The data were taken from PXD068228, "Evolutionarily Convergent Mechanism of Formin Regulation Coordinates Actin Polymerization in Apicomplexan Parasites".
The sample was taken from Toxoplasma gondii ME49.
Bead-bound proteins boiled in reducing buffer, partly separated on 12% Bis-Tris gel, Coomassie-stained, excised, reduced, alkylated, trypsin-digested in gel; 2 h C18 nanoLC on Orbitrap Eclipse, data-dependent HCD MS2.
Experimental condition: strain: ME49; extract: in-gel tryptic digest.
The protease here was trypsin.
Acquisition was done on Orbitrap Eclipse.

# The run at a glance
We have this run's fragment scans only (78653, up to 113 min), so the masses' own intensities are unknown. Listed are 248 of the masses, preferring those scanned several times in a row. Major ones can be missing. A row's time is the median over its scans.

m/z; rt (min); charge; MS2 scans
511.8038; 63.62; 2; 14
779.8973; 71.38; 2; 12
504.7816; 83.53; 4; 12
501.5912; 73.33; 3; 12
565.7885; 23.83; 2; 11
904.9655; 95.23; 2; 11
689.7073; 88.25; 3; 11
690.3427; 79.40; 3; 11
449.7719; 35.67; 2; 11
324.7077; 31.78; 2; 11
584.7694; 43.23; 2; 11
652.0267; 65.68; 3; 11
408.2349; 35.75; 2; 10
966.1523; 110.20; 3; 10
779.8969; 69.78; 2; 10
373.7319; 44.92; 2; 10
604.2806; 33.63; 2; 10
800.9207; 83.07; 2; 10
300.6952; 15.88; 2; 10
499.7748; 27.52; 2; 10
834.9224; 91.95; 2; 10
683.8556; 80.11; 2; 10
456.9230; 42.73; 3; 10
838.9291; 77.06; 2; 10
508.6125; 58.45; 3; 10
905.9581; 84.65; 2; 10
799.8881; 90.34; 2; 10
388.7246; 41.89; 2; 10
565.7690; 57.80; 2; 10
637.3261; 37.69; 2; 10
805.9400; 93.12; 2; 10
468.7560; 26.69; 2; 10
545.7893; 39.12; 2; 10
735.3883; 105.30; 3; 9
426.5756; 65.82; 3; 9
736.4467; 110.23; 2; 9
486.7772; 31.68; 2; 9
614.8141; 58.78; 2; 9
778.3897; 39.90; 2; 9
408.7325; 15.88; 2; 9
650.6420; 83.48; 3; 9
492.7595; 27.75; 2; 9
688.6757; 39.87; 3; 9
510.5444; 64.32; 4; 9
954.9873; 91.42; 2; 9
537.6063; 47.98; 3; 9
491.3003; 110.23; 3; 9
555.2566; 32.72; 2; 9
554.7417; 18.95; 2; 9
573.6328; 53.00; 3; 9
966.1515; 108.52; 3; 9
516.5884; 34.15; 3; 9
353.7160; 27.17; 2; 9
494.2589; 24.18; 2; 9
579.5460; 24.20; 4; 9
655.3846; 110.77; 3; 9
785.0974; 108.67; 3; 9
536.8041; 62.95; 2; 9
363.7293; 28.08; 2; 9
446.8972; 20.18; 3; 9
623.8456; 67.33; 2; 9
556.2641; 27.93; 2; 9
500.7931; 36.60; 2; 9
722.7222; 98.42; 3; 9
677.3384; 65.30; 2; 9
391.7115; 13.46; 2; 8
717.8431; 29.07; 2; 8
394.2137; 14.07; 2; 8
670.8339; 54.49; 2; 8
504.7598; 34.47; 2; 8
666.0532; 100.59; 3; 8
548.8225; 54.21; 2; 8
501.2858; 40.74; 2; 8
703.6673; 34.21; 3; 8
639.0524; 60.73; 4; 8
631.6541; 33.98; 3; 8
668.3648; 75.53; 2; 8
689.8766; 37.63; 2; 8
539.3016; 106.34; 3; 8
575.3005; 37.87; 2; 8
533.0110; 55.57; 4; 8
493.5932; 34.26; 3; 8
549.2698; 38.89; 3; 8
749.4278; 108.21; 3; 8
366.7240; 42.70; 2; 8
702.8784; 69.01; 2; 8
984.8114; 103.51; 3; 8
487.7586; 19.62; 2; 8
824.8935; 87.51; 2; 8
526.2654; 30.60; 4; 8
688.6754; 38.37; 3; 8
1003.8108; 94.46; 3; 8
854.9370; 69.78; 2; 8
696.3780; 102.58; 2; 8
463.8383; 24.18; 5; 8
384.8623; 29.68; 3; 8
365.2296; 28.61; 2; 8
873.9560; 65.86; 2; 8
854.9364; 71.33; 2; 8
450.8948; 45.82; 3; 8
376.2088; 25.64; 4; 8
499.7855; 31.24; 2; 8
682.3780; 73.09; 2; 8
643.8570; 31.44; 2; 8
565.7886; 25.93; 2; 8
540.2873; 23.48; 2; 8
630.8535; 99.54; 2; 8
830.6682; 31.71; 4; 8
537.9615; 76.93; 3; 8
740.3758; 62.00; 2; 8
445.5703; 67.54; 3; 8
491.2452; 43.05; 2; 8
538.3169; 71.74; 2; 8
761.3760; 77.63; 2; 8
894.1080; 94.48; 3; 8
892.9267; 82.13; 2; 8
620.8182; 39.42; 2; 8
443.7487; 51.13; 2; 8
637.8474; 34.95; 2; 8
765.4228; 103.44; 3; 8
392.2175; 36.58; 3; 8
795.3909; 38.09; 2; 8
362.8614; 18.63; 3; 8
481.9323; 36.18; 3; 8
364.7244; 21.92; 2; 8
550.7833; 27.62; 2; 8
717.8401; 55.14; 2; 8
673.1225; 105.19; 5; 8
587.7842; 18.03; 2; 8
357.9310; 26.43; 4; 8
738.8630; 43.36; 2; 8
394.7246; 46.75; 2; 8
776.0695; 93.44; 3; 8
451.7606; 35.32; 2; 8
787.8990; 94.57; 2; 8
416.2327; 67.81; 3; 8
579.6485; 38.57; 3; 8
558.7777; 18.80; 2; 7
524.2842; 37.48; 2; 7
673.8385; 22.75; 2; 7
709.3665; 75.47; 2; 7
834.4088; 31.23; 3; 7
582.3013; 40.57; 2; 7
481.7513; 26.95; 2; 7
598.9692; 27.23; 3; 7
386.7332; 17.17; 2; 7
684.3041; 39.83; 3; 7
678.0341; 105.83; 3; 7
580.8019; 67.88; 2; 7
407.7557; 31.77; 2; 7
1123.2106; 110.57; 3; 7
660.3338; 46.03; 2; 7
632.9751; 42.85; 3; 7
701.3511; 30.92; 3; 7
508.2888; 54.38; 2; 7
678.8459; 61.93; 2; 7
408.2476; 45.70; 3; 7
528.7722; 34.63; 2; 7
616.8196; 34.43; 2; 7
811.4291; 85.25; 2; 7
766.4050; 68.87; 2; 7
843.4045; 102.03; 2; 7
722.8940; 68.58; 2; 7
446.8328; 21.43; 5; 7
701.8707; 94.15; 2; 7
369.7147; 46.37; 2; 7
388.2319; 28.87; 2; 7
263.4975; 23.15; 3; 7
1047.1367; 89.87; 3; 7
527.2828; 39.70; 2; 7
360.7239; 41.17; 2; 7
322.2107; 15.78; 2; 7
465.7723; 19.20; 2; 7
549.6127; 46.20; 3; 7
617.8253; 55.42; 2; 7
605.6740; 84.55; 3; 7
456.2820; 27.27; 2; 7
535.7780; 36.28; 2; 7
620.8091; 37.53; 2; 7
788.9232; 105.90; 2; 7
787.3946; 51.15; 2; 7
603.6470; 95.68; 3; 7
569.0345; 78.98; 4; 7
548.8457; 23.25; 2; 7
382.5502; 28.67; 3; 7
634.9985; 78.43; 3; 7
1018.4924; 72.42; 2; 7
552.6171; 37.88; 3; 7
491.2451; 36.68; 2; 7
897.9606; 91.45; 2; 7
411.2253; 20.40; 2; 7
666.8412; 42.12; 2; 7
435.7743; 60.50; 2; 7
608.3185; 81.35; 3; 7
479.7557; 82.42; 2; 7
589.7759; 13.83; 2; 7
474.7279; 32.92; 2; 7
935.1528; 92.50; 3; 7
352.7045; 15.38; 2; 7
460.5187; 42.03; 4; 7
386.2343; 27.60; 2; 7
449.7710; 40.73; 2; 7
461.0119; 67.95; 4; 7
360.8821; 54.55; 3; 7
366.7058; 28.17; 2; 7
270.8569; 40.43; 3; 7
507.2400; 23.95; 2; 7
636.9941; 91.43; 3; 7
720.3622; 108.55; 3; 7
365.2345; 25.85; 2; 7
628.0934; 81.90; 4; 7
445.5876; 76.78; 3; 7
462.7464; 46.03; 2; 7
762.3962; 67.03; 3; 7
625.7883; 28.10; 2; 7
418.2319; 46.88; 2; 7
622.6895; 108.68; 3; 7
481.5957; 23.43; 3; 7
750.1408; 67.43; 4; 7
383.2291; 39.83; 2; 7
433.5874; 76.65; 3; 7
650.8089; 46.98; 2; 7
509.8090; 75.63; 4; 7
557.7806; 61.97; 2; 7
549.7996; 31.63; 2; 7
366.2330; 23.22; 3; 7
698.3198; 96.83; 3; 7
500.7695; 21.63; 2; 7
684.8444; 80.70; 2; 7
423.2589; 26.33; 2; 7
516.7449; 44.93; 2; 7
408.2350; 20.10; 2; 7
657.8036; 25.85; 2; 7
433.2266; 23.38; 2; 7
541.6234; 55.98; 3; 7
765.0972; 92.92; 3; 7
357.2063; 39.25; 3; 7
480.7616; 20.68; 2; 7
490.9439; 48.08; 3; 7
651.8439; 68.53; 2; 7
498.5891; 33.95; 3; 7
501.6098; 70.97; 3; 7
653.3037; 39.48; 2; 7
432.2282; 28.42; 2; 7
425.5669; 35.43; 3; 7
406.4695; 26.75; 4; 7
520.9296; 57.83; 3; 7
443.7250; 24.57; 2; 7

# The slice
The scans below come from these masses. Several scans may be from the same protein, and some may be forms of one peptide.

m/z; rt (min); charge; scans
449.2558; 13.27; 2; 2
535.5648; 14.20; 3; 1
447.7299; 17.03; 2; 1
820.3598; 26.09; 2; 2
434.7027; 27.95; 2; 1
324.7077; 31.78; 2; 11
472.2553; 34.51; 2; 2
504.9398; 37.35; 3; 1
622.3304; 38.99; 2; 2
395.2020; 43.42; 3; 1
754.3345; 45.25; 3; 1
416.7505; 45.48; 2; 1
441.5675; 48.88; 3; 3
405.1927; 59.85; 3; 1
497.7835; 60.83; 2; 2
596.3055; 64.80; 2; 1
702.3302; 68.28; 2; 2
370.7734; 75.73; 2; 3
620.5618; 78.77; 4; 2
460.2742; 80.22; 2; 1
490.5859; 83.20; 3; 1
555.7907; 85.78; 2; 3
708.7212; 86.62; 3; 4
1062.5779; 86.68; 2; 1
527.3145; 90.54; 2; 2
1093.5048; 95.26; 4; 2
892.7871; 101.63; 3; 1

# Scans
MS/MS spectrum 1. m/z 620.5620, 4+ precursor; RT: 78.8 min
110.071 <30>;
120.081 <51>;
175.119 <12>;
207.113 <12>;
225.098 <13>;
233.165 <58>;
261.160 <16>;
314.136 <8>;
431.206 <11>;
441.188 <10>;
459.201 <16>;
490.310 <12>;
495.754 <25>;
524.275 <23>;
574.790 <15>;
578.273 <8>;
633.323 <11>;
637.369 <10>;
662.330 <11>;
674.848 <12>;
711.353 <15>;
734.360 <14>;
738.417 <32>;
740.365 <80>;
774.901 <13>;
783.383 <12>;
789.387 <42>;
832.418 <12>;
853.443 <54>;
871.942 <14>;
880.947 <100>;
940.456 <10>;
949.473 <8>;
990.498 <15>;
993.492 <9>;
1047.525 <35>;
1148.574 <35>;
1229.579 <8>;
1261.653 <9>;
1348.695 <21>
Possible sequences:
* IFSFSHPDTVSLTGHDTLSVYR, 99%
From: Polypeptide n-acetylgalactosaminyltransferase 12, putative (TGME49_258770, A0A125YYQ7)
Matched peaks: 110.07 [imm. H], 120.08 [imm. F], 175.12 [y1], 225.10 [int(SH)], 233.17 [a2], 261.16 [b2], 314.14 [int(PDT)], 459.20 [int(SFSH)], 495.75 [y8²⁺], 574.79 [y10²⁺], 633.32 [y17³⁺], 637.37 [y5], 662.33 [y18³⁺], 674.85 [y12²⁺], 711.35 [y19³⁺], 738.42 [y6], 740.37 [y20³⁺], 774.90 [y14²⁺], 789.39 [y21³⁺], 832.42 [y15²⁺], 853.44 [y7], 871.94 [y16-H2O²⁺], 880.95 [y16²⁺], 949.47 [y17²⁺], 990.50 [y8], 1047.53 [y9], 1148.57 [y10], 1261.65 [y11], 1348.70 [y12]

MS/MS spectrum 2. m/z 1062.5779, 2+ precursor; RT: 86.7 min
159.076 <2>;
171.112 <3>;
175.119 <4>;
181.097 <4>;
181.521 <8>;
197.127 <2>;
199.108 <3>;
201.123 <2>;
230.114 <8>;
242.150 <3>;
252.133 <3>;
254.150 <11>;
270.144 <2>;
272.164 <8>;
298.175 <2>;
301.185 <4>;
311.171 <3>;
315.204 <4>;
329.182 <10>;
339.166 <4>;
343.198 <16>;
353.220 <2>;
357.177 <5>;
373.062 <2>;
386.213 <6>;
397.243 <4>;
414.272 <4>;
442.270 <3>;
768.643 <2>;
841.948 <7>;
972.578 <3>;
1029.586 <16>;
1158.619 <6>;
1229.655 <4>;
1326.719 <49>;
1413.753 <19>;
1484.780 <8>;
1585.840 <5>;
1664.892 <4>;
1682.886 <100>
Possible sequences:
* LSAAVPTASPAEGGGFLLVNPR, 99%
From: PQ loop repeat-containing protein (TGME49_253420, S8GTD3)
Matched peaks: 159.08 [int(SA)], 171.11 [int(AV)], 175.12 [y1], 181.10 [int(PT-H2O)], 197.13 [int(VP)], 199.11 [int(PT)], 201.12 [b2], 230.11 [int(SAA)], 242.15 [int(AAV)], 252.13 [int(PTA-H2O)], 254.15 [b3-H2O], 270.14 [int(PTA)], 272.16 [b3], 298.18 [int(VPT)], 311.17 [int(VNP)], 315.20 [a4], 329.18 [int(SAAV)], 343.20 [b4], 357.18 [int(PTAS)], 386.21 [y3], 414.27 [a5], 442.27 [b5], 841.95 [y17²⁺], 972.58 [y9], 1029.59 [y10], 1158.62 [y11], 1229.66 [y12], 1326.72 [y13], 1413.75 [y14], 1484.78 [y15], 1585.84 [y16], 1664.89 [y17-H2O], 1682.89 [y17]

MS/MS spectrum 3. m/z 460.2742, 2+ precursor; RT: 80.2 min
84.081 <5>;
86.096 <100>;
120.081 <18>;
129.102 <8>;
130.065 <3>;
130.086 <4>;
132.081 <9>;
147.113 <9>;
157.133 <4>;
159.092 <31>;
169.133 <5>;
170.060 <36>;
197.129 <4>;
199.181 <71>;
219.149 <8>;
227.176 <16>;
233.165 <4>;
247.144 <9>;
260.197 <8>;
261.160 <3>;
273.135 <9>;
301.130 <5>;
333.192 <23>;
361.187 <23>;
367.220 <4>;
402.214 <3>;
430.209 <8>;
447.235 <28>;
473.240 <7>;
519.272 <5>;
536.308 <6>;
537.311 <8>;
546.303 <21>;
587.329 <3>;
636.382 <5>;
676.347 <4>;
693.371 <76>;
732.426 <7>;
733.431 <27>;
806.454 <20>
Possible sequences:
* LLFVNWK, 99%
From: Polypeptide n-acetylgalactosaminyltransferase 12, putative (TGME49_258770, A0A125YYQ7)
Matched peaks: 84.08 [imm. K-NH3], 86.10 [imm. L/I], 120.08 [imm. F], 129.10 [y1-H2O], 130.09 [y1-NH3], 147.11 [y1], 159.09 [imm. W], 199.18 [a2], 219.15 [int(FV-CO)], 227.18 [b2], 233.17 [int(LF-CO)], 247.14 [int(FV)], 261.16 [int(LF)], 273.14 [int(NW-CO)], 301.13 [int(NW)], 333.19 [y2], 361.19 [int(FVN)], 430.21 [y3-NH3], 447.24 [y3], 546.30 [y4], 676.35 [y5-NH3], 693.37 [y5], 806.45 [y6]

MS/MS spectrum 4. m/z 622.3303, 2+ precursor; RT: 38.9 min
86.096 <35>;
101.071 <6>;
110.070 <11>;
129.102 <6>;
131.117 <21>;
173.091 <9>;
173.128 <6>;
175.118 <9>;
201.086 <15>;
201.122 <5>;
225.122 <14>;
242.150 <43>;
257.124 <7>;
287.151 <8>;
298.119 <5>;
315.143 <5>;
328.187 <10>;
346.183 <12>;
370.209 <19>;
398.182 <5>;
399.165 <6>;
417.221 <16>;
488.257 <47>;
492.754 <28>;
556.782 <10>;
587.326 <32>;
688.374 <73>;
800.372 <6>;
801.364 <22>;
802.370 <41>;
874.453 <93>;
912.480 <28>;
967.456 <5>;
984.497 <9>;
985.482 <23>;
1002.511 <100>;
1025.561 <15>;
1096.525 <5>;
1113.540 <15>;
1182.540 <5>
Possible sequences:
* LQQWTVAAGNR, 99%
From: Polypeptide n-acetylgalactosaminyltransferase 12, putative (TGME49_258770, A0A125YYQ7)
Matched peaks: 86.10 [imm. L/I], 101.07 [imm. Q], 173.13 [int(TV-CO)], 175.12 [y1], 201.12 [int(TV)], 225.12 [b2-NH3], 242.15 [b2], 257.12 [int(QQ)], 287.15 [int(QW-CO)], 315.14 [int(QW)], 346.18 [y3], 370.21 [b3], 417.22 [y4], 488.26 [y5], 492.75 [y9-H2O²⁺], 556.78 [y10-H2O²⁺], 587.33 [y6], 688.37 [y7], 874.45 [y8], 984.50 [y9-H2O], 985.48 [y9-NH3], 1002.51 [y9], 1113.54 [y10-NH3]

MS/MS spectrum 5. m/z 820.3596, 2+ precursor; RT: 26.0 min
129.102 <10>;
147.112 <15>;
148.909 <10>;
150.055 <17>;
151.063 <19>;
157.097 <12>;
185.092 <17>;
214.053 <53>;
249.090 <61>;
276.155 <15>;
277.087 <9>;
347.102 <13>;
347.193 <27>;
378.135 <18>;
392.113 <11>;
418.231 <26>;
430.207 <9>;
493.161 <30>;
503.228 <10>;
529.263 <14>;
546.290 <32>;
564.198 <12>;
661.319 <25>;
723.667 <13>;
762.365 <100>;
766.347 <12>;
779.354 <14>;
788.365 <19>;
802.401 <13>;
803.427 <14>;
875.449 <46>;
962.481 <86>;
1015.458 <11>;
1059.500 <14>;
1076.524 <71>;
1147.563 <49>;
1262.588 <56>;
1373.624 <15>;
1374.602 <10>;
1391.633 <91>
Possible sequences:
* TM(+15.99)EDANSITDQAAEK, 99%
From: Polypeptide n-acetylgalactosaminyltransferase 12, putative (TGME49_258770, A0A125YYQ7)
Matched peaks: 129.10 [y1-H2O], 147.11 [y1], 185.09 [b2-CH4SO], 249.09 [b2], 276.16 [y2], 277.09 [int(M(+15.99)E)], 347.19 [y3], 378.14 [b3], 392.11 [int(M(+15.99)ED)], 418.23 [y4], 493.16 [b4], 529.26 [y5-NH3], 546.29 [y5], 564.20 [b5], 661.32 [y6], 762.37 [y7], 788.37 [precursor-CH4SO²⁺], 875.45 [y8], 962.48 [y9], 1059.50 [y10-NH3], 1076.52 [y10], 1147.56 [y11], 1262.59 [y12], 1373.62 [y13-H2O], 1374.60 [y13-NH3], 1391.63 [y13]

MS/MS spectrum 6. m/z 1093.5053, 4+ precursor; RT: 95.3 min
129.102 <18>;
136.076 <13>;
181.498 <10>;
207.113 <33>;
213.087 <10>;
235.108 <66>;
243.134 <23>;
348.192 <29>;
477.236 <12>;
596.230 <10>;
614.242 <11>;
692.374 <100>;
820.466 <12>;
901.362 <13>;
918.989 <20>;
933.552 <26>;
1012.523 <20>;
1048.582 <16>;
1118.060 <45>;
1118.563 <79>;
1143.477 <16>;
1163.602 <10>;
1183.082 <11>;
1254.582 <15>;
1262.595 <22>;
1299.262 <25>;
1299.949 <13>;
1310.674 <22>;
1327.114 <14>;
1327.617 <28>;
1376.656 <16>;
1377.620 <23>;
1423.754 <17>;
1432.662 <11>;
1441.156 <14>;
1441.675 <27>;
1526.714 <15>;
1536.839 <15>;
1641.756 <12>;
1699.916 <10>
Possible sequences:
* AYLEPDGGGTETEGIEVEC(+57.02)EPDADHYLLFDDLKPGTVYR, 90%
From: Uncharacterized protein (TGME49_234180, A0A125YRC7)
Matched peaks: 136.08 [imm. Y], 207.11 [a2], 213.09 [int(PD)], 235.11 [b2], 243.13 [int(LE)], 348.19 [b3], 477.24 [b4], 692.37 [y6], 820.47 [y7], 918.99 [y15²⁺], 933.55 [y8], 1048.58 [y9], 1118.06 [y19²⁺], 1118.56 [y19²⁺ isotope], 1163.60 [y10], 1262.60 [y21²⁺], 1310.67 [y11], 1327.11 [y22²⁺], 1327.62 [y22²⁺ isotope], 1376.66 [y23²⁺], 1423.75 [y12], 1432.66 [y24-NH3²⁺], 1441.16 [y24²⁺], 1536.84 [y13], 1699.92 [y14]

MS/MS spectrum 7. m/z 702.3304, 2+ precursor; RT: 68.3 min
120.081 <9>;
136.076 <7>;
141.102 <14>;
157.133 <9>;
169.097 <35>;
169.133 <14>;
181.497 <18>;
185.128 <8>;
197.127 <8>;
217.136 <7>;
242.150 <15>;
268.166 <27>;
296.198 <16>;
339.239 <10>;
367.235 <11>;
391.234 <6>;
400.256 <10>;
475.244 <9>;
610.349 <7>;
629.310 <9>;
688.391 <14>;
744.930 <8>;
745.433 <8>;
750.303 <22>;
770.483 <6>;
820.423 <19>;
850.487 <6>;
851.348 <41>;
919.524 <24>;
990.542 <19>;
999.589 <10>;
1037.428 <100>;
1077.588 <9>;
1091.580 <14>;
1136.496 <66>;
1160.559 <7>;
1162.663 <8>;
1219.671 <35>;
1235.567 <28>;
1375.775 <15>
Possible sequences:
* APVVWTC(+57.02)DWNR, 99%
From: Polypeptide n-acetylgalactosaminyltransferase 12, putative (TGME49_258770, A0A125YYQ7)
Matched peaks: 141.10 [a2], 169.10 [b2], 169.13 [int(PV-CO)], 197.13 [int(PV)], 268.17 [b3], 296.20 [int(PVV)], 339.24 [a4], 367.24 [b4], 475.24 [y3], 750.30 [y5], 851.35 [y6], 1037.43 [y7], 1136.50 [y8], 1235.57 [y9]
Likely interfering peptide: ALGATAVDVNTPFK (2+, m/z 702.38): 185.13 [b2], 242.15 [b3], 391.23 [y3], 820.42 [y7], 1091.58 [y10]

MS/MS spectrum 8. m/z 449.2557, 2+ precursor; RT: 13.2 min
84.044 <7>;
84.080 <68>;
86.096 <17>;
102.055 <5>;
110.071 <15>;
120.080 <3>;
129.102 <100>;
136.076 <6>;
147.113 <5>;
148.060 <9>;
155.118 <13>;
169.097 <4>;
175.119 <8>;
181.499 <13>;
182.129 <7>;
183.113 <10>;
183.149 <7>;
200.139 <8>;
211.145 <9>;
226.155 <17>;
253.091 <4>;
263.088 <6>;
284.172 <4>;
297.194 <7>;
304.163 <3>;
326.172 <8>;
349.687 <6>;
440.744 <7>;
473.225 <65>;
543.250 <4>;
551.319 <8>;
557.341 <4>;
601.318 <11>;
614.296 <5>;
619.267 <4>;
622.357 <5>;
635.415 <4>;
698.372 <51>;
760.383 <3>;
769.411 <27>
Possible sequences:
* KAPKPLDE, 99%
From: Polypeptide n-acetylgalactosaminyltransferase 12, putative (TGME49_258770, A0A125YYQ7)
Matched peaks: 84.04 [imm. E-H2O], 84.08 [imm. K-NH3], 86.10 [imm. L/I], 102.06 [imm. E], 148.06 [y1], 169.10 [int(AP)], 182.13 [b2-H2O], 183.11 [b2-NH3], 183.15 [int(PL-CO)], 200.14 [b2], 211.15 [int(PL)], 226.16 [int(PK)], 263.09 [y2], 297.19 [b3], 326.17 [int(PLD)], 349.69 [y6²⁺], 440.74 [precursor-NH3²⁺], 473.23 [y4], 551.32 [int(PKPLD)], 601.32 [y5], 635.42 [b6], 698.37 [y6], 769.41 [y7]

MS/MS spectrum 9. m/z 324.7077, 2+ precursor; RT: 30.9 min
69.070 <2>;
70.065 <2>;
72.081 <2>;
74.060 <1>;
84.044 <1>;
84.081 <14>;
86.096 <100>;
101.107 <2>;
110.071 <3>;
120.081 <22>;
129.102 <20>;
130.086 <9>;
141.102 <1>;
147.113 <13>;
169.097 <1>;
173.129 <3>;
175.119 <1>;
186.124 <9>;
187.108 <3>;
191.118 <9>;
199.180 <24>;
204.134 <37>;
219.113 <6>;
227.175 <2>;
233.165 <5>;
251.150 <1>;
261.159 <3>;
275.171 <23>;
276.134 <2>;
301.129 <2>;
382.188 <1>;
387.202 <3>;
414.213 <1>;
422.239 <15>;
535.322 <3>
Possible sequences: no peptide assigned

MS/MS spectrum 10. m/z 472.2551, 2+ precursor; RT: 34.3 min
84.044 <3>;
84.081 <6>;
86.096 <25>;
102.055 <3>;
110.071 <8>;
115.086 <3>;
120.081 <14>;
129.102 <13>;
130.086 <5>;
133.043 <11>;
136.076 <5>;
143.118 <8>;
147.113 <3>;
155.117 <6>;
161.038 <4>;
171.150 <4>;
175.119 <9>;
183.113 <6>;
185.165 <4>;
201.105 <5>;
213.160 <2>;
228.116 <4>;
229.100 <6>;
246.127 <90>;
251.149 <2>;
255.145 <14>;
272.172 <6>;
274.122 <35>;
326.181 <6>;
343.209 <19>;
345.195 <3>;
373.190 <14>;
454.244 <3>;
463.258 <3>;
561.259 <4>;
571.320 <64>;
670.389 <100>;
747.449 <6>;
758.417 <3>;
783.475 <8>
Possible sequences:
* C(+57.02)LVVEAPR, 99%
From: Polypeptide n-acetylgalactosaminyltransferase 12, putative (TGME49_258770, A0A125YYQ7)
Matched peaks: 84.04 [imm. E-H2O], 86.10 [imm. L/I], 102.06 [imm. E], 133.04 [a1], 175.12 [y1], 185.17 [int(LV-CO)], 213.16 [int(LV)], 228.12 [y4-NH3²⁺], 246.13 [a2], 255.15 [y2-NH3], 272.17 [y2], 274.12 [b2], 326.18 [y3-NH3], 343.21 [y3], 345.20 [a3], 373.19 [b3], 454.24 [b4-H2O], 571.32 [y5], 670.39 [y6], 783.48 [y7]

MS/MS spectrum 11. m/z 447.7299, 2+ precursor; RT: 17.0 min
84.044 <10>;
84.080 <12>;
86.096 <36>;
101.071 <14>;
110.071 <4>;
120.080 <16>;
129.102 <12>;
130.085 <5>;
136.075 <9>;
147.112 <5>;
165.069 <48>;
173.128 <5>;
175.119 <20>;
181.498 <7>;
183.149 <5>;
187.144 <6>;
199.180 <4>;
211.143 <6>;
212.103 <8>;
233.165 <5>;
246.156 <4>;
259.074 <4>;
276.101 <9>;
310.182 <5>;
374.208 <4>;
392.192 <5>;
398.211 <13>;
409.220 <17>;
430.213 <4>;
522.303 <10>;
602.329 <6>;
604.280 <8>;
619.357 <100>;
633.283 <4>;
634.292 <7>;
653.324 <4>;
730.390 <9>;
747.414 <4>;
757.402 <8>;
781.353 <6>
Possible sequences:
* M(+15.99)QPIYAR, 99%
From: RING-type E3 ubiquitin transferase (TGME49_305940, A0A125YUW2)
Matched peaks: 84.04 [imm. Q-NH3], 86.10 [imm. L/I], 101.07 [imm. Q], 136.08 [imm. Y], 175.12 [y1], 183.15 [int(PI-CO)], 211.14 [int(PI)], 212.10 [b2-CH4SO], 246.16 [y2], 259.07 [b2-NH3], 276.10 [b2], 310.18 [y5²⁺], 374.21 [y6²⁺], 392.19 [y3-NH3], 409.22 [y3], 522.30 [y4], 602.33 [y5-NH3], 619.36 [y5], 730.39 [y6-NH3], 747.41 [y6]

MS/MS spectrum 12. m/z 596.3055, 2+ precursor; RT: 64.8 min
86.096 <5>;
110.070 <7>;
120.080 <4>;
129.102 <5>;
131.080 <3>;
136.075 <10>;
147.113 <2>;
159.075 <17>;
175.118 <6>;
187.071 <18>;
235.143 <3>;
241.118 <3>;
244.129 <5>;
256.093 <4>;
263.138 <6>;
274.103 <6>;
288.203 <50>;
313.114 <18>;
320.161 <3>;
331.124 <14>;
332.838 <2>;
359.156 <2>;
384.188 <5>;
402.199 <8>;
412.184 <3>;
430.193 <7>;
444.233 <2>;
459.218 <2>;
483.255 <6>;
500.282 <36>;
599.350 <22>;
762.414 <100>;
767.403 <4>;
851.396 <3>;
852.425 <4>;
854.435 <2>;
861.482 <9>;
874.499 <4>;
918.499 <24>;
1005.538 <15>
Possible sequences:
* DASGVYVPDLR, 99%
From: Amino acid transporter 6-1 (ApiAT6-1, A0A125YQS6)
Matched peaks: 86.10 [imm. L/I], 136.08 [imm. Y], 159.08 [a2], 175.12 [y1], 187.07 [b2], 235.14 [int(VY-CO)], 244.13 [int(SGV)], 256.09 [b3-H2O], 263.14 [int(VY)], 274.10 [b3], 288.20 [y2], 313.11 [b4-H2O], 320.16 [int(GVY)], 331.12 [b4], 402.20 [a5], 412.18 [b5-H2O], 430.19 [b5], 483.26 [y4-NH3], 500.28 [y4], 599.35 [y5], 762.41 [y6], 861.48 [y7], 918.50 [y8], 1005.54 [y9]

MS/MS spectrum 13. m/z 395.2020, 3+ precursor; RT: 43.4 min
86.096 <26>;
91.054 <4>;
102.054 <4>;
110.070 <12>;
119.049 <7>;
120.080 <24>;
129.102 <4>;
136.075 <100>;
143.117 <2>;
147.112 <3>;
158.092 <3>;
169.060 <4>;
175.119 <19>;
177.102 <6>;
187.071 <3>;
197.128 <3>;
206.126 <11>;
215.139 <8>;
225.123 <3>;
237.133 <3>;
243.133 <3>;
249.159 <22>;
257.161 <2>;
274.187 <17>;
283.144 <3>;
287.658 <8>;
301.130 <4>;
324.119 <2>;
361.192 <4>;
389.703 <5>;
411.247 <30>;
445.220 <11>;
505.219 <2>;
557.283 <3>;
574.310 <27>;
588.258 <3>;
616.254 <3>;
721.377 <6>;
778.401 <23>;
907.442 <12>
Possible sequences:
* YIEGFYHVR, 99%
From: RING-type E3 ubiquitin transferase (TGME49_305940, A0A125YUW2)
Matched peaks: 86.10 [imm. L/I], 102.05 [imm. E], 110.07 [imm. H], 120.08 [imm. F], 136.08 [imm. Y], 158.09 [y1-NH3], 169.06 [int(EG-H2O)], 175.12 [y1], 187.07 [int(EG)], 206.13 [y3²⁺], 215.14 [int(IE-CO)], 225.12 [int(IE-H2O)], 237.13 [int(HV)], 243.13 [int(IE)], 249.16 [a2], 257.16 [y2-NH3], 274.19 [y2], 287.66 [y4²⁺], 301.13 [int(YH)], 361.19 [y5²⁺], 389.70 [y6²⁺], 411.25 [y3], 445.22 [y7-H2O²⁺], 505.22 [int(GFYH)], 557.28 [y4-NH3], 574.31 [y4], 721.38 [y5], 778.40 [y6], 907.44 [y7]

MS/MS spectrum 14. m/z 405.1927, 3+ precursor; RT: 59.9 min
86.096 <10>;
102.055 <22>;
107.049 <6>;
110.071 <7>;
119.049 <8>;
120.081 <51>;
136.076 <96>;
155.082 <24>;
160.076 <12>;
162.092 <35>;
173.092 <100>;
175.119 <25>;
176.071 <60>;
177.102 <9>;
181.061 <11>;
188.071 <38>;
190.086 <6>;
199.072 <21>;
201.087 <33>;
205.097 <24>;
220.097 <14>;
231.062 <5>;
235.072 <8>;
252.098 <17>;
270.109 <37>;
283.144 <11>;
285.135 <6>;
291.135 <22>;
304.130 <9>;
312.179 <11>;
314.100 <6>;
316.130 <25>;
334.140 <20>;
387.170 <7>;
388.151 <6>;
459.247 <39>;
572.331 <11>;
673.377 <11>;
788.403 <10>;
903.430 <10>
Possible sequences:
* YFDDTIFHR, 99%
From: RING-type E3 ubiquitin transferase (TGME49_305940, A0A125YUW2)
Matched peaks: 86.10 [imm. L/I], 110.07 [imm. H], 120.08 [imm. F], 136.08 [imm. Y], 175.12 [y1], 283.14 [a2], 312.18 [y2], 459.25 [y3], 572.33 [y4], 673.38 [y5], 788.40 [y6], 903.43 [y7]

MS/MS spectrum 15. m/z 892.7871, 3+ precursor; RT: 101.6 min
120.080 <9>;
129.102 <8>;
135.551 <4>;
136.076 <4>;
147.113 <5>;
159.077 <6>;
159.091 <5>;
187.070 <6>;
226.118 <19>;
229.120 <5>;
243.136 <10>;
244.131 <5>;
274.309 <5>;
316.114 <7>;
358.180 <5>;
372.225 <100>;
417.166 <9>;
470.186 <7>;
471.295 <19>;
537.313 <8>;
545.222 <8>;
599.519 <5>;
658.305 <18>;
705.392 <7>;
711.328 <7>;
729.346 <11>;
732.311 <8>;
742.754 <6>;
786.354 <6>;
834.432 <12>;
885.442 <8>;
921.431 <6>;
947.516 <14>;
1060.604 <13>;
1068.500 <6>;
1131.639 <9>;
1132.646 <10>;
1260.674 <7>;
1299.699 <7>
Possible sequences:
* DAETAGLAGVESSGTAQALLEYAVPQK, 99%
From: RING-type E3 ubiquitin transferase (TGME49_305940, A0A125YUW2)
Matched peaks: 129.10 [y1-H2O], 136.08 [imm. Y], 147.11 [y1], 159.08 [a2], 187.07 [b2], 226.12 [int(PQ)], 229.12 [int(VE)], 243.14 [int(LE)], 316.11 [b3], 372.23 [y3], 417.17 [b4], 470.19 [b5-H2O], 471.30 [y4], 545.22 [b6], 658.31 [b7], 705.39 [y6], 711.33 [b8-H2O], 729.35 [b8], 786.35 [b9], 834.43 [y7], 885.44 [b10], 947.52 [y8], 1060.60 [y9], 1131.64 [y10], 1132.65 [y10 isotope]

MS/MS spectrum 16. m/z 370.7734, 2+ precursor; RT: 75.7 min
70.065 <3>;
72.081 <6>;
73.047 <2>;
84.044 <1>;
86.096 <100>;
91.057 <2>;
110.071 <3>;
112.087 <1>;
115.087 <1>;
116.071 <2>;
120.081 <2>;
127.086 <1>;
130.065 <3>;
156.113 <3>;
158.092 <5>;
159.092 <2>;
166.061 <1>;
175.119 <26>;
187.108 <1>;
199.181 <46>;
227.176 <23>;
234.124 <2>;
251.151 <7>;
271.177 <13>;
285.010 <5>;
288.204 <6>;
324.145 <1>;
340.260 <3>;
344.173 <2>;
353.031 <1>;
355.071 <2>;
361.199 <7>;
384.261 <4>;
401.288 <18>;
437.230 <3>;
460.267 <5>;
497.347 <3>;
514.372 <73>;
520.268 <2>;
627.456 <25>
Possible sequences: no reliable match

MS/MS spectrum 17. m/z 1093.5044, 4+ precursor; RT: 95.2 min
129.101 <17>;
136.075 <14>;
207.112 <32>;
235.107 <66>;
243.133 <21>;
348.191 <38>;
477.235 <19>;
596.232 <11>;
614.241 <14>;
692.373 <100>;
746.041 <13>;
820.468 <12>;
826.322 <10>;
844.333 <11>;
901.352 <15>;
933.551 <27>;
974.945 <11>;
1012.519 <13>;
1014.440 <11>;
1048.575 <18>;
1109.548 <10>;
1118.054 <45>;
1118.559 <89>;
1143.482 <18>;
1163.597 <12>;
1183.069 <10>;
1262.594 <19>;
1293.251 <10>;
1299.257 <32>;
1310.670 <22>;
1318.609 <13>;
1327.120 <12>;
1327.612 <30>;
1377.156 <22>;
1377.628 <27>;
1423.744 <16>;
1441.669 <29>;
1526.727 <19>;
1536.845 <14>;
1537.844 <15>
Same precursor as scan 6 and at about the same time. Shared peaks include that scan's y9, y10, y11, y12, y13, y19²⁺, y21²⁺ and y22²⁺.
Possible sequences:
* AYLEPDGGGTETEGIEVEC(+57.02)EPDADHYLLFDDLKPGTVYR, 90%
From: Uncharacterized protein (TGME49_234180, A0A125YRC7)
Matched peaks: 136.08 [imm. Y], 207.11 [a2], 235.11 [b2], 243.13 [int(LE)], 348.19 [b3], 477.24 [b4], 692.37 [y6], 820.47 [y7], 933.55 [y8], 1048.58 [y9], 1109.55 [y19-NH3²⁺], 1118.05 [y19²⁺], 1118.56 [y19²⁺ isotope], 1163.60 [y10], 1262.59 [y21²⁺], 1310.67 [y11], 1318.61 [y22-NH3²⁺], 1327.12 [y22²⁺], 1327.61 [y22²⁺ isotope], 1423.74 [y12], 1536.85 [y13], 1537.84 [y13 isotope]

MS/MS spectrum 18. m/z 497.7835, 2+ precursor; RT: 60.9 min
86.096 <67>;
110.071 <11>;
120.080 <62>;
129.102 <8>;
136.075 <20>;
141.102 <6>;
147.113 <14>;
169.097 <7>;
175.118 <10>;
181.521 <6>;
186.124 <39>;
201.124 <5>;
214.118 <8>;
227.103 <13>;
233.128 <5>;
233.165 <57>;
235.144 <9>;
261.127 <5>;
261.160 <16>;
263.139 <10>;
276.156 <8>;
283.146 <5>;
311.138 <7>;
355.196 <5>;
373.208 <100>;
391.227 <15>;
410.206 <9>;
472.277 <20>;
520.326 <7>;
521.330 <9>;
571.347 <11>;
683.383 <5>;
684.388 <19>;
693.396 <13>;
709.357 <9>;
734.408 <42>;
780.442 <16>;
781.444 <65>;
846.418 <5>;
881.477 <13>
Possible sequences:
* LFYVVPEK, 99%
From: Uncharacterized protein (TGME49_234180, A0A125YRC7)
Matched peaks: 86.10 [imm. L/I], 120.08 [imm. F], 129.10 [y1-H2O], 136.08 [imm. Y], 147.11 [y1], 227.10 [int(PE)], 233.17 [a2], 235.14 [int(YV-CO)], 261.16 [b2], 263.14 [int(YV)], 276.16 [y2], 283.15 [int(FY-CO)], 311.14 [int(FY)], 355.20 [y3-H2O], 373.21 [y3], 410.21 [int(FYV)], 472.28 [y4], 571.35 [y5], 734.41 [y6], 881.48 [y7]

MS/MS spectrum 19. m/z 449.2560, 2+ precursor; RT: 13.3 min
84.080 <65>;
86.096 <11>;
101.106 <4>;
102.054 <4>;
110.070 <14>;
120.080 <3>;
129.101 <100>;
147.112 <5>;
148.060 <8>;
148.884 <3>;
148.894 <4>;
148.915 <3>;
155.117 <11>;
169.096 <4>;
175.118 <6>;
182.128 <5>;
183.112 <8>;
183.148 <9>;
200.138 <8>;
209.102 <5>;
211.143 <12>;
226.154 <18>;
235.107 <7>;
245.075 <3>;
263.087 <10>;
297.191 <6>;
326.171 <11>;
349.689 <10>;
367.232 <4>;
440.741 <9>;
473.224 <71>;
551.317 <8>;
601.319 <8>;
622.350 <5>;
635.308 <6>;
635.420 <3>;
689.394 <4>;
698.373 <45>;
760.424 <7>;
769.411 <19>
The same precursor as scan 8 and at about the same time. Recurring here: that scan's b6, y1, y2, y4, y5, y6, y6²⁺ and y7.
Possible sequences:
* KAPKPLDE, 99%
From: Polypeptide n-acetylgalactosaminyltransferase 12, putative (TGME49_258770, A0A125YYQ7)
Matched peaks: 84.08 [imm. K-NH3], 86.10 [imm. L/I], 101.11 [a1], 102.05 [imm. E], 148.06 [y1], 169.10 [int(AP)], 182.13 [b2-H2O], 183.11 [b2-NH3], 183.15 [int(PL-CO)], 200.14 [b2], 211.14 [int(PL)], 226.15 [int(PK)], 245.08 [y2-H2O], 263.09 [y2], 297.19 [b3], 326.17 [int(PLD)], 349.69 [y6²⁺], 440.74 [precursor-NH3²⁺], 473.22 [y4], 551.32 [int(PKPLD)], 601.32 [y5], 635.42 [b6], 698.37 [y6], 769.41 [y7]

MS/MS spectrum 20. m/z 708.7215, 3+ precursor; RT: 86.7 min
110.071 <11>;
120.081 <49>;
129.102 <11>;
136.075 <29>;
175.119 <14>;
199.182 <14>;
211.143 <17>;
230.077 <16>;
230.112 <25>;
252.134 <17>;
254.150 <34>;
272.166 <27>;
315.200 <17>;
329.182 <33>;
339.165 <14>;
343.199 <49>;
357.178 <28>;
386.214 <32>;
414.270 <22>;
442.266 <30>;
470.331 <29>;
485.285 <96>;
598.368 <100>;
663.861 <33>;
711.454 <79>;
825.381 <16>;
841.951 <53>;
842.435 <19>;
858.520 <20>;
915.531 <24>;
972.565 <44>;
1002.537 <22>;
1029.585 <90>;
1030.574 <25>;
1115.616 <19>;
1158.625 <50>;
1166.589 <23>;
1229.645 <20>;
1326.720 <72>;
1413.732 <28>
Same neutral mass as scan 2, at another charge and at about the same time. Shared peaks include that scan's y3, y9, y10, y11, y12, y13, y14 and y17²⁺.
Possible sequences:
* LSAAVPTASPAEGGGFLLVNPR, 99%
From: PQ loop repeat-containing protein (TGME49_253420, S8GTD3)
Matched peaks: 120.08 [imm. F], 175.12 [y1], 230.11 [int(SAA)], 254.15 [b3-H2O], 272.17 [b3], 315.20 [a4], 329.18 [int(SAAV)], 343.20 [b4], 357.18 [int(PTAS)], 386.21 [y3], 414.27 [a5], 442.27 [b5], 485.29 [y4], 598.37 [y5], 663.86 [y13²⁺], 711.45 [y6], 841.95 [y17²⁺], 858.52 [y7], 915.53 [y8], 972.57 [y9], 1029.59 [y10], 1158.63 [y11], 1229.65 [y12], 1326.72 [y13], 1413.73 [y14]

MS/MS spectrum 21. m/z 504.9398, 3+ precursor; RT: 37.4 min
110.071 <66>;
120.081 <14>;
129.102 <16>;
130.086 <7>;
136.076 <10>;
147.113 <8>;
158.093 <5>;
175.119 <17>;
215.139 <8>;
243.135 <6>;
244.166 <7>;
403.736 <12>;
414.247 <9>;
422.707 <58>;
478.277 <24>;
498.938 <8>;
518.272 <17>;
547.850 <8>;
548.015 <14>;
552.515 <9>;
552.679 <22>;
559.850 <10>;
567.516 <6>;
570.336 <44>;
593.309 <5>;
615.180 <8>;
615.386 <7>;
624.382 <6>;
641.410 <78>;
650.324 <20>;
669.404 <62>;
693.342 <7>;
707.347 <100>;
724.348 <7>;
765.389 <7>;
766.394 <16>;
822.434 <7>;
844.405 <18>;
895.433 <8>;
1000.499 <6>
Possible sequences:
* RGSLVGVHGGDVFGR, 99%
From: Uncharacterized protein (TGME49_234180, A0A125YRC7)
Matched peaks: 110.07 [imm. H], 120.08 [imm. F], 158.09 [y1-NH3], 175.12 [y1], 403.74 [b8²⁺], 414.25 [b4], 422.71 [y8²⁺], 478.28 [y4], 498.94 [precursor-H2O³⁺], 518.27 [b11²⁺], 570.34 [b6], 593.31 [y5], 641.41 [a7], 650.32 [y6], 669.40 [b7], 707.35 [y7], 844.41 [y8], 1000.50 [y10]

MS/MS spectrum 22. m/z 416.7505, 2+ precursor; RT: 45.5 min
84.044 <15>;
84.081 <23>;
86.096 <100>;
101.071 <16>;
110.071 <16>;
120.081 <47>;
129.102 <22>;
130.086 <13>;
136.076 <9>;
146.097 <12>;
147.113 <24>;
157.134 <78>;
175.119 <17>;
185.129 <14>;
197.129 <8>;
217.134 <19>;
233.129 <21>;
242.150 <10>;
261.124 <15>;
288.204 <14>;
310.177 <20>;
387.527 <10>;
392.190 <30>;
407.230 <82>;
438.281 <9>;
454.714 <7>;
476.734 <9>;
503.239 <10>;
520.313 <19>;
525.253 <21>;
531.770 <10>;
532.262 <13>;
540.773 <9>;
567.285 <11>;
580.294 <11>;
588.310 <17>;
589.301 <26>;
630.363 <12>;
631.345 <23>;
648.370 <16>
Possible sequences:
* ALQLPYK, 99%
From: RING-type E3 ubiquitin transferase (TGME49_305940, A0A125YUW2)
Matched peaks: 84.04 [imm. Q-NH3], 84.08 [imm. K-NH3], 86.10 [imm. L/I], 101.07 [imm. Q], 129.10 [y1-H2O], 130.09 [y1-NH3], 136.08 [imm. Y], 147.11 [y1], 157.13 [a2], 185.13 [b2], 233.13 [int(PY-CO)], 242.15 [int(LQ)], 261.12 [int(PY)], 310.18 [y2], 407.23 [y3], 520.31 [y4], 631.35 [y5-NH3], 648.37 [y5]

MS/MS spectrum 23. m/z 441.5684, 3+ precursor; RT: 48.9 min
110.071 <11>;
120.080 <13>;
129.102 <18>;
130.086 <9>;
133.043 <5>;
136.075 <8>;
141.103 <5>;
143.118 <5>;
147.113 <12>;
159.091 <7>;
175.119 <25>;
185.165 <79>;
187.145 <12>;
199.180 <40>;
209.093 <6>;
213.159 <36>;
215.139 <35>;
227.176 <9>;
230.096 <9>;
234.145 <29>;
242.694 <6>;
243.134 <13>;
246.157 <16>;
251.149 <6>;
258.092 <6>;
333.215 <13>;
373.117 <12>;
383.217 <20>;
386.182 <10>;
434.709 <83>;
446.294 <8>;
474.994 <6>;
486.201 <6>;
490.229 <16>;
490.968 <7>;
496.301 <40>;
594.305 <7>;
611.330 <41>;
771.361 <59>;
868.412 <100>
Possible sequences:
* LVLEPC(+57.02)DLHAR, 99%
From: Polypeptide n-acetylgalactosaminyltransferase 12, putative (TGME49_258770, A0A125YYQ7)
Matched peaks: 110.07 [imm. H], 133.04 [imm. C(cam)], 175.12 [y1], 185.17 [a2], 213.16 [b2], 215.14 [int(LE-CO)], 230.10 [int(PC(+57.02)-CO)], 243.13 [int(LE)], 246.16 [y2], 251.15 [int(LH)], 258.09 [int(PC(+57.02))], 373.12 [int(PC(+57.02)D)], 383.22 [y3], 386.18 [y6²⁺], 434.71 [y7²⁺], 486.20 [int(PC(+57.02)DL)], 490.23 [y8-H2O²⁺], 496.30 [y4], 594.31 [y5-NH3], 611.33 [y5], 771.36 [y6], 868.41 [y7]

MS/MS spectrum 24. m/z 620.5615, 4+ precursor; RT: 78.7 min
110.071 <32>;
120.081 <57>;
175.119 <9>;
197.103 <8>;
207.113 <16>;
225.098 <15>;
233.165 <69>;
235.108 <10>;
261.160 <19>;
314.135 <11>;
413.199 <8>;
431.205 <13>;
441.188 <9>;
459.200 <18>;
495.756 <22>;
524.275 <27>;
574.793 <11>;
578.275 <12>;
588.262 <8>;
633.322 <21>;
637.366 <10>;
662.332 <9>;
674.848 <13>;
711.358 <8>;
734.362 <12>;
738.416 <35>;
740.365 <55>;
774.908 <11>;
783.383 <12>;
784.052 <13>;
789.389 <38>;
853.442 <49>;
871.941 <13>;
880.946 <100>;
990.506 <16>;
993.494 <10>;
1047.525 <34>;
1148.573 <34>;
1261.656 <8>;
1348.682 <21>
The same precursor as scan 1 and at about the same time. The peaks in common include that scan's y12²⁺, y14²⁺, y16²⁺, y17³⁺, y18³⁺, y19³⁺, y20³⁺ and y21³⁺.
Possible sequences:
* IFSFSHPDTVSLTGHDTLSVYR, 99%
From: Polypeptide n-acetylgalactosaminyltransferase 12, putative (TGME49_258770, A0A125YYQ7)
Matched peaks: 110.07 [imm. H], 120.08 [imm. F], 175.12 [y1], 197.10 [int(SH-CO)], 207.11 [int(FS-CO)], 225.10 [int(SH)], 233.17 [a2], 235.11 [int(FS)], 261.16 [b2], 314.14 [int(PDT)], 459.20 [int(SFSH)], 495.76 [y8²⁺], 574.79 [y10²⁺], 633.32 [y17³⁺], 637.37 [y5], 662.33 [y18³⁺], 674.85 [y12²⁺], 711.36 [y19³⁺], 738.42 [y6], 740.37 [y20³⁺], 774.91 [y14²⁺], 789.39 [y21³⁺], 853.44 [y7], 871.94 [y16-H2O²⁺], 880.95 [y16²⁺], 990.51 [y8], 1047.53 [y9], 1148.57 [y10], 1261.66 [y11], 1348.68 [y12]

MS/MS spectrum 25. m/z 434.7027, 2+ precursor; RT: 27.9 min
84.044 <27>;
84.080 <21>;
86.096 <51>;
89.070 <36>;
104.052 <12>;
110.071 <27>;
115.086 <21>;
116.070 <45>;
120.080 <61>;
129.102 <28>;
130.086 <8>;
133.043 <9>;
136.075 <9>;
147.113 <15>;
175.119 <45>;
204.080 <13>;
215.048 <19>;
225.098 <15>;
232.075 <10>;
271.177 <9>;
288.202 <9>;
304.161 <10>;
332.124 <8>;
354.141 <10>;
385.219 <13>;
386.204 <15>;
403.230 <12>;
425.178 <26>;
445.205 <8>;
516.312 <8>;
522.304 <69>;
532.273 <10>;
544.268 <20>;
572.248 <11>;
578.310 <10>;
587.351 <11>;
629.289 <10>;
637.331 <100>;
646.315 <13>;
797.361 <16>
Possible sequences:
* AC(+57.02)DSFLR, 99%
From: RING-type E3 ubiquitin transferase (TGME49_305940, A0A125YUW2)
Matched peaks: 86.10 [imm. L/I], 120.08 [imm. F], 133.04 [imm. C(cam)], 175.12 [y1], 204.08 [a2], 232.08 [b2], 271.18 [y2-NH3], 288.20 [y2], 522.30 [y4], 637.33 [y5], 797.36 [y6]
Likely interfering peptide: GGSKDVLNEVER (3+, m/z 434.89): 304.16 [y2], 403.23 [y3], 445.21 [b5], 532.27 [y4], 646.32 [y5]

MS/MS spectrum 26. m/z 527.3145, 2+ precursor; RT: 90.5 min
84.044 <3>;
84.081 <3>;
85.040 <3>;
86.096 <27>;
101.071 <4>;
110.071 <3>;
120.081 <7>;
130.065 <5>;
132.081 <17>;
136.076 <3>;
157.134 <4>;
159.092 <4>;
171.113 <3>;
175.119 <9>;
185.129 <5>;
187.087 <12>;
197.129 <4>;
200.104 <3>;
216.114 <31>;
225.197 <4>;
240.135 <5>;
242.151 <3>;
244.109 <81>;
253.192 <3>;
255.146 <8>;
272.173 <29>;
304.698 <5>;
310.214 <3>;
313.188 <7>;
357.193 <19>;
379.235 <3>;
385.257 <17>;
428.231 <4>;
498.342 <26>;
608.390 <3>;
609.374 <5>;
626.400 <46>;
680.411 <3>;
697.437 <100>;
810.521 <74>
Possible sequences:
* GWLAQLLPR, 99%
From: Amino acid transporter 6-1 (ApiAT6-1, A0A125YQS6)
Matched peaks: 84.04 [imm. Q-NH3], 86.10 [imm. L/I], 101.07 [imm. Q], 157.13 [int(LA-CO)], 159.09 [imm. W], 175.12 [y1], 185.13 [int(LA)], 200.10 [int(AQ)], 216.11 [a2], 242.15 [int(QL)], 244.11 [b2], 255.15 [y2-NH3], 272.17 [y2], 313.19 [int(LAQ)], 357.19 [b3], 385.26 [y3], 428.23 [b4], 498.34 [y4], 609.37 [y5-NH3], 626.40 [y5], 680.41 [y6-NH3], 697.44 [y6], 810.52 [y7]

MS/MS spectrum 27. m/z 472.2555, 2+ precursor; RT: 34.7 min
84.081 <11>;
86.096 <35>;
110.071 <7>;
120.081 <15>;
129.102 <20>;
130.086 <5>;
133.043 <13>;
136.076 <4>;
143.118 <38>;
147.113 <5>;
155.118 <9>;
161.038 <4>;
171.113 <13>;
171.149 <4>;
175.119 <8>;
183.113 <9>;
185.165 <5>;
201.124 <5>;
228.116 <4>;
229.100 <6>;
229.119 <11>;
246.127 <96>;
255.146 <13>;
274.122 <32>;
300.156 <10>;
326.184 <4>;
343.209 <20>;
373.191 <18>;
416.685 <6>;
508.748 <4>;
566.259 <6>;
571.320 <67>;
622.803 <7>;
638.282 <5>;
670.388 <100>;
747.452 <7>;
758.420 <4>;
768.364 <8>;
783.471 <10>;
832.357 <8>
The same precursor as scan 10 and at about the same time. Shared peaks include scan 10's b2, b3, y1, y3, y5, y6 and y7.
Possible sequences:
* C(+57.02)LVVEAPR, 99%
From: Polypeptide n-acetylgalactosaminyltransferase 12, putative (TGME49_258770, A0A125YYQ7)
Matched peaks: 86.10 [imm. L/I], 133.04 [a1], 175.12 [y1], 201.12 [int(VE-CO)], 228.12 [y4-NH3²⁺], 229.12 [int(VE)], 246.13 [a2], 255.15 [y2-NH3], 274.12 [b2], 300.16 [int(VEA)], 326.18 [y3-NH3], 343.21 [y3], 373.19 [b3], 571.32 [y5], 670.39 [y6], 783.47 [y7]

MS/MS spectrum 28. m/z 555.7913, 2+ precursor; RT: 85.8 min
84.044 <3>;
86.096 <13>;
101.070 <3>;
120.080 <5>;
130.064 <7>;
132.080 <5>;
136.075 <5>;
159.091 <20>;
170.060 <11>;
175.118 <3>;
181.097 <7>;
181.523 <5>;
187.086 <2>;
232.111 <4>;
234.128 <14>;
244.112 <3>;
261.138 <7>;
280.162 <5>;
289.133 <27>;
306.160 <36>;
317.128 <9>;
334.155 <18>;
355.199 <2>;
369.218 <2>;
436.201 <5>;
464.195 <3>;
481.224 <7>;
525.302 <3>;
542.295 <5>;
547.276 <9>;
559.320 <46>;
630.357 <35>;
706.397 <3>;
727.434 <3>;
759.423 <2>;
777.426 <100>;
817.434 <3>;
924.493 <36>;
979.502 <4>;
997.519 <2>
Possible sequences:
* WFFAPLSSR, 99%
From: Polypeptide n-acetylgalactosaminyltransferase 12, putative (TGME49_258770, A0A125YYQ7)
Matched peaks: 86.10 [imm. L/I], 120.08 [imm. F], 159.09 [imm. W], 175.12 [y1], 280.16 [y5²⁺], 306.16 [a2], 334.16 [b2], 481.22 [b3], 542.30 [y5-NH3], 547.28 [precursor-NH3²⁺], 559.32 [y5], 630.36 [y6], 777.43 [y7], 924.49 [y8]

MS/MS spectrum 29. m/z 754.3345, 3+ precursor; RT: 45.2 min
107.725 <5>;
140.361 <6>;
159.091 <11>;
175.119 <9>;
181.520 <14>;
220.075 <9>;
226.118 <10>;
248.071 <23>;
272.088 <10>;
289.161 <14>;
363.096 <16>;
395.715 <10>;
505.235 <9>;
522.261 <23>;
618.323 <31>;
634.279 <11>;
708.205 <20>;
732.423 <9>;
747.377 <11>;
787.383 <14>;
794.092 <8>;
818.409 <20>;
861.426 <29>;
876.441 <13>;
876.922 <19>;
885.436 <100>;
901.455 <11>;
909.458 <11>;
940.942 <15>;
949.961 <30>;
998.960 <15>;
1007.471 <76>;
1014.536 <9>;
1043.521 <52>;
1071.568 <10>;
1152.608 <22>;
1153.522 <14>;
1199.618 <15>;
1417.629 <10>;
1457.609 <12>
Possible sequences:
* SC(+57.02)DEPVRPETNDGWTVENR, 99%
From: Polypeptide n-acetylgalactosaminyltransferase 12, putative (TGME49_258770, A0A125YYQ7)
Matched peaks: 159.09 [imm. W], 175.12 [y1], 220.08 [a2], 248.07 [b2], 289.16 [y2], 363.10 [b3], 618.32 [y5], 634.28 [b11-H2O²⁺], 787.38 [y13²⁺], 861.43 [y7], 876.44 [y15-H2O²⁺], 876.92 [y15-NH3²⁺], 885.44 [y15²⁺], 940.94 [y16-H2O²⁺], 949.96 [y16²⁺], 998.96 [y17-NH3²⁺], 1007.47 [y17²⁺], 1417.63 [y12], 1457.61 [b13]

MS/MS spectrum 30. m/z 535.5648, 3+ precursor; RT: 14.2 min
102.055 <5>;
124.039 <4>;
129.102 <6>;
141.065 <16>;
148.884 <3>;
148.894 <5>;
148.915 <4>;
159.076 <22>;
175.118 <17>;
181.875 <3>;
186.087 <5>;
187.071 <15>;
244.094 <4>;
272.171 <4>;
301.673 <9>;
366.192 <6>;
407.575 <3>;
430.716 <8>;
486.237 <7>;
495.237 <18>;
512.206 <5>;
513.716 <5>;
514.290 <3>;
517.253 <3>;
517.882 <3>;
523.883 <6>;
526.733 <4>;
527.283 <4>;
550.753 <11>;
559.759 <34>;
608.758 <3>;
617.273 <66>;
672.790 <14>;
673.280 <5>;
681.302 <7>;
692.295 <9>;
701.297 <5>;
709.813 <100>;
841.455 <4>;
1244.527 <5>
Possible sequences:
* GEGQDEEEEVRGDR, 99%
From: Polypeptide n-acetylgalactosaminyltransferase 12, putative (TGME49_258770, A0A125YYQ7)
Matched peaks: 102.06 [imm. E], 159.08 [a2], 175.12 [y1], 186.09 [int(GQ)], 187.07 [b2], 244.09 [b3], 301.67 [y5²⁺], 366.19 [y6²⁺], 430.72 [y7²⁺], 495.24 [y8²⁺], 550.75 [y9-H2O²⁺], 559.76 [y9²⁺], 608.76 [y10-NH3²⁺], 617.27 [y10²⁺], 672.79 [y11-NH3²⁺], 681.30 [y11²⁺], 701.30 [y12-NH3²⁺], 709.81 [y12²⁺]

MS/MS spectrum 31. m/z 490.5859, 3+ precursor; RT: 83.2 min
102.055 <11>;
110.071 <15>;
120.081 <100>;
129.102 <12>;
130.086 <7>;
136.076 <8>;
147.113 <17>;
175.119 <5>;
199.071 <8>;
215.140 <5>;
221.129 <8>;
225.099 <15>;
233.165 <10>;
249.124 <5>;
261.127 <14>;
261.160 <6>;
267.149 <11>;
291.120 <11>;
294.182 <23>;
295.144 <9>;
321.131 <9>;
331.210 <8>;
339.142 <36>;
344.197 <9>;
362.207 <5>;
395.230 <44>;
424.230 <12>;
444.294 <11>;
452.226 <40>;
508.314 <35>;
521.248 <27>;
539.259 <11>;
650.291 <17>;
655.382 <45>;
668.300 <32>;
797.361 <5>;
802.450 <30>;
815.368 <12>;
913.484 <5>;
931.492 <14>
Possible sequences:
* HSNLSEFFITFK, 99%
From: RING-type E3 ubiquitin transferase (TGME49_305940, A0A125YUW2)
Matched peaks: 102.06 [imm. E], 110.07 [imm. H], 120.08 [imm. F], 129.10 [y1-H2O], 130.09 [y1-NH3], 147.11 [y1], 215.14 [int(IT)], 221.13 [int(TF-CO)], 225.10 [b2], 233.17 [int(FI-CO)], 249.12 [int(TF)], 261.13 [b5-H2O²⁺], 261.16 [int(FI)], 267.15 [int(FF-CO)], 294.18 [y2], 295.14 [int(FF)], 321.13 [b3-H2O], 339.14 [b3], 344.20 [int(FIT-H2O)], 362.21 [int(FIT)], 395.23 [y3], 424.23 [a4], 452.23 [b4], 508.31 [y4], 521.25 [b5-H2O], 539.26 [b5], 650.29 [b6-H2O], 655.38 [y5], 668.30 [b6], 797.36 [b7-H2O], 802.45 [y6], 815.37 [b7], 913.48 [y7-H2O], 931.49 [y7]

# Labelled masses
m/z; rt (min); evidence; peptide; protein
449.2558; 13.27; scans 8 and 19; KAPKPLDE; Polypeptide n-acetylgalactosaminyltransferase 12, putative (A0A125YYQ7)
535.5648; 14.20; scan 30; GEGQDEEEEVRGDR; Polypeptide n-acetylgalactosaminyltransferase 12, putative (A0A125YYQ7)
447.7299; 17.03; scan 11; M(+15.99)QPIYAR; RING-type E3 ubiquitin transferase (A0A125YUW2)
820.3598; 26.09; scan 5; TM(+15.99)EDANSITDQAAEK; Polypeptide n-acetylgalactosaminyltransferase 12, putative (A0A125YYQ7)
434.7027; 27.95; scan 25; AC(+57.02)DSFLR; RING-type E3 ubiquitin transferase (A0A125YUW2)
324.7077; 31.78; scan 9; unknown; -
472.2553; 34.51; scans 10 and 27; C(+57.02)LVVEAPR; Polypeptide n-acetylgalactosaminyltransferase 12, putative (A0A125YYQ7)
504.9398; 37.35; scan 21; RGSLVGVHGGDVFGR; Uncharacterized protein (A0A125YRC7)
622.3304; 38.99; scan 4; LQQWTVAAGNR; Polypeptide n-acetylgalactosaminyltransferase 12, putative (A0A125YYQ7)
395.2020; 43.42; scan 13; YIEGFYHVR; RING-type E3 ubiquitin transferase (A0A125YUW2)
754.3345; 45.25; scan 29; SC(+57.02)DEPVRPETNDGWTVENR; Polypeptide n-acetylgalactosaminyltransferase 12, putative (A0A125YYQ7)
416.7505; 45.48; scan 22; ALQLPYK; RING-type E3 ubiquitin transferase (A0A125YUW2)
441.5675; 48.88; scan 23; LVLEPC(+57.02)DLHAR; Polypeptide n-acetylgalactosaminyltransferase 12, putative (A0A125YYQ7)
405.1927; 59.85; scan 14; YFDDTIFHR; RING-type E3 ubiquitin transferase (A0A125YUW2)
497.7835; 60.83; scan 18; LFYVVPEK; Uncharacterized protein (A0A125YRC7)
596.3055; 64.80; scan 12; DASGVYVPDLR; ApiAT6-1
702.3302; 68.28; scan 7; APVVWTC(+57.02)DWNR; Polypeptide n-acetylgalactosaminyltransferase 12, putative (A0A125YYQ7)
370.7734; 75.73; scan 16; unknown; -
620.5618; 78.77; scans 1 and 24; IFSFSHPDTVSLTGHDTLSVYR; Polypeptide n-acetylgalactosaminyltransferase 12, putative (A0A125YYQ7)
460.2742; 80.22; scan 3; LLFVNWK; Polypeptide n-acetylgalactosaminyltransferase 12, putative (A0A125YYQ7)
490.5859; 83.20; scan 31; HSNLSEFFITFK; RING-type E3 ubiquitin transferase (A0A125YUW2)
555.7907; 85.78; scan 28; WFFAPLSSR; Polypeptide n-acetylgalactosaminyltransferase 12, putative (A0A125YYQ7)
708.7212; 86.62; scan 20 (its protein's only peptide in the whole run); LSAAVPTASPAEGGGFLLVNPR; PQ loop repeat-containing protein (S8GTD3) (rests on one peptide)
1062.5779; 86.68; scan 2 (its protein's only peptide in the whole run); LSAAVPTASPAEGGGFLLVNPR; PQ loop repeat-containing protein (S8GTD3) (rests on one peptide)
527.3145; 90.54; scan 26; GWLAQLLPR; ApiAT6-1
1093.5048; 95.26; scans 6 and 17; AYLEPDGGGTETEGIEVEC(+57.02)EPDADHYLLFDDLKPGTVYR; Uncharacterized protein (A0A125YRC7)
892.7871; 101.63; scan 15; DAETAGLAGVESSGTAQALLEYAVPQK; RING-type E3 ubiquitin transferase (A0A125YUW2)

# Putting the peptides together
- Scans 1, 3, 4, 5, 7, 8, 10, 19, 23, 24, 27, 28, 29 and 30: 11 peptides of Polypeptide n-acetylgalactosaminyltransferase 12, putative (TGME49_258770, A0A125YYQ7). These scans cover residues 479-500, 521-531, 561-582, 592-599, 608-647, 654-662, 667-681 and 685-692 of its 692 residues.
- Scans 6, 17, 18 and 21: 3 peptides of Uncharacterized protein (TGME49_234180, A0A125YRC7). These scans cover residues 69-107, 110-117 and 149-163 of its 225 residues.
- Scans 11, 13, 14, 15, 22, 25 and 31: 7 peptides of RING-type E3 ubiquitin transferase (TGME49_305940, A0A125YUW2). These scans cover residues 29-35, 168-176, 305-311, 342-348, 354-362, 425-436 and 573-599 of its 612 residues.
- Scans 12 and 26: 2 peptides of Amino acid transporter 6-1 (ApiAT6-1, A0A125YQS6). These scans cover residues 40-48 and 105-115 of its 566 residues.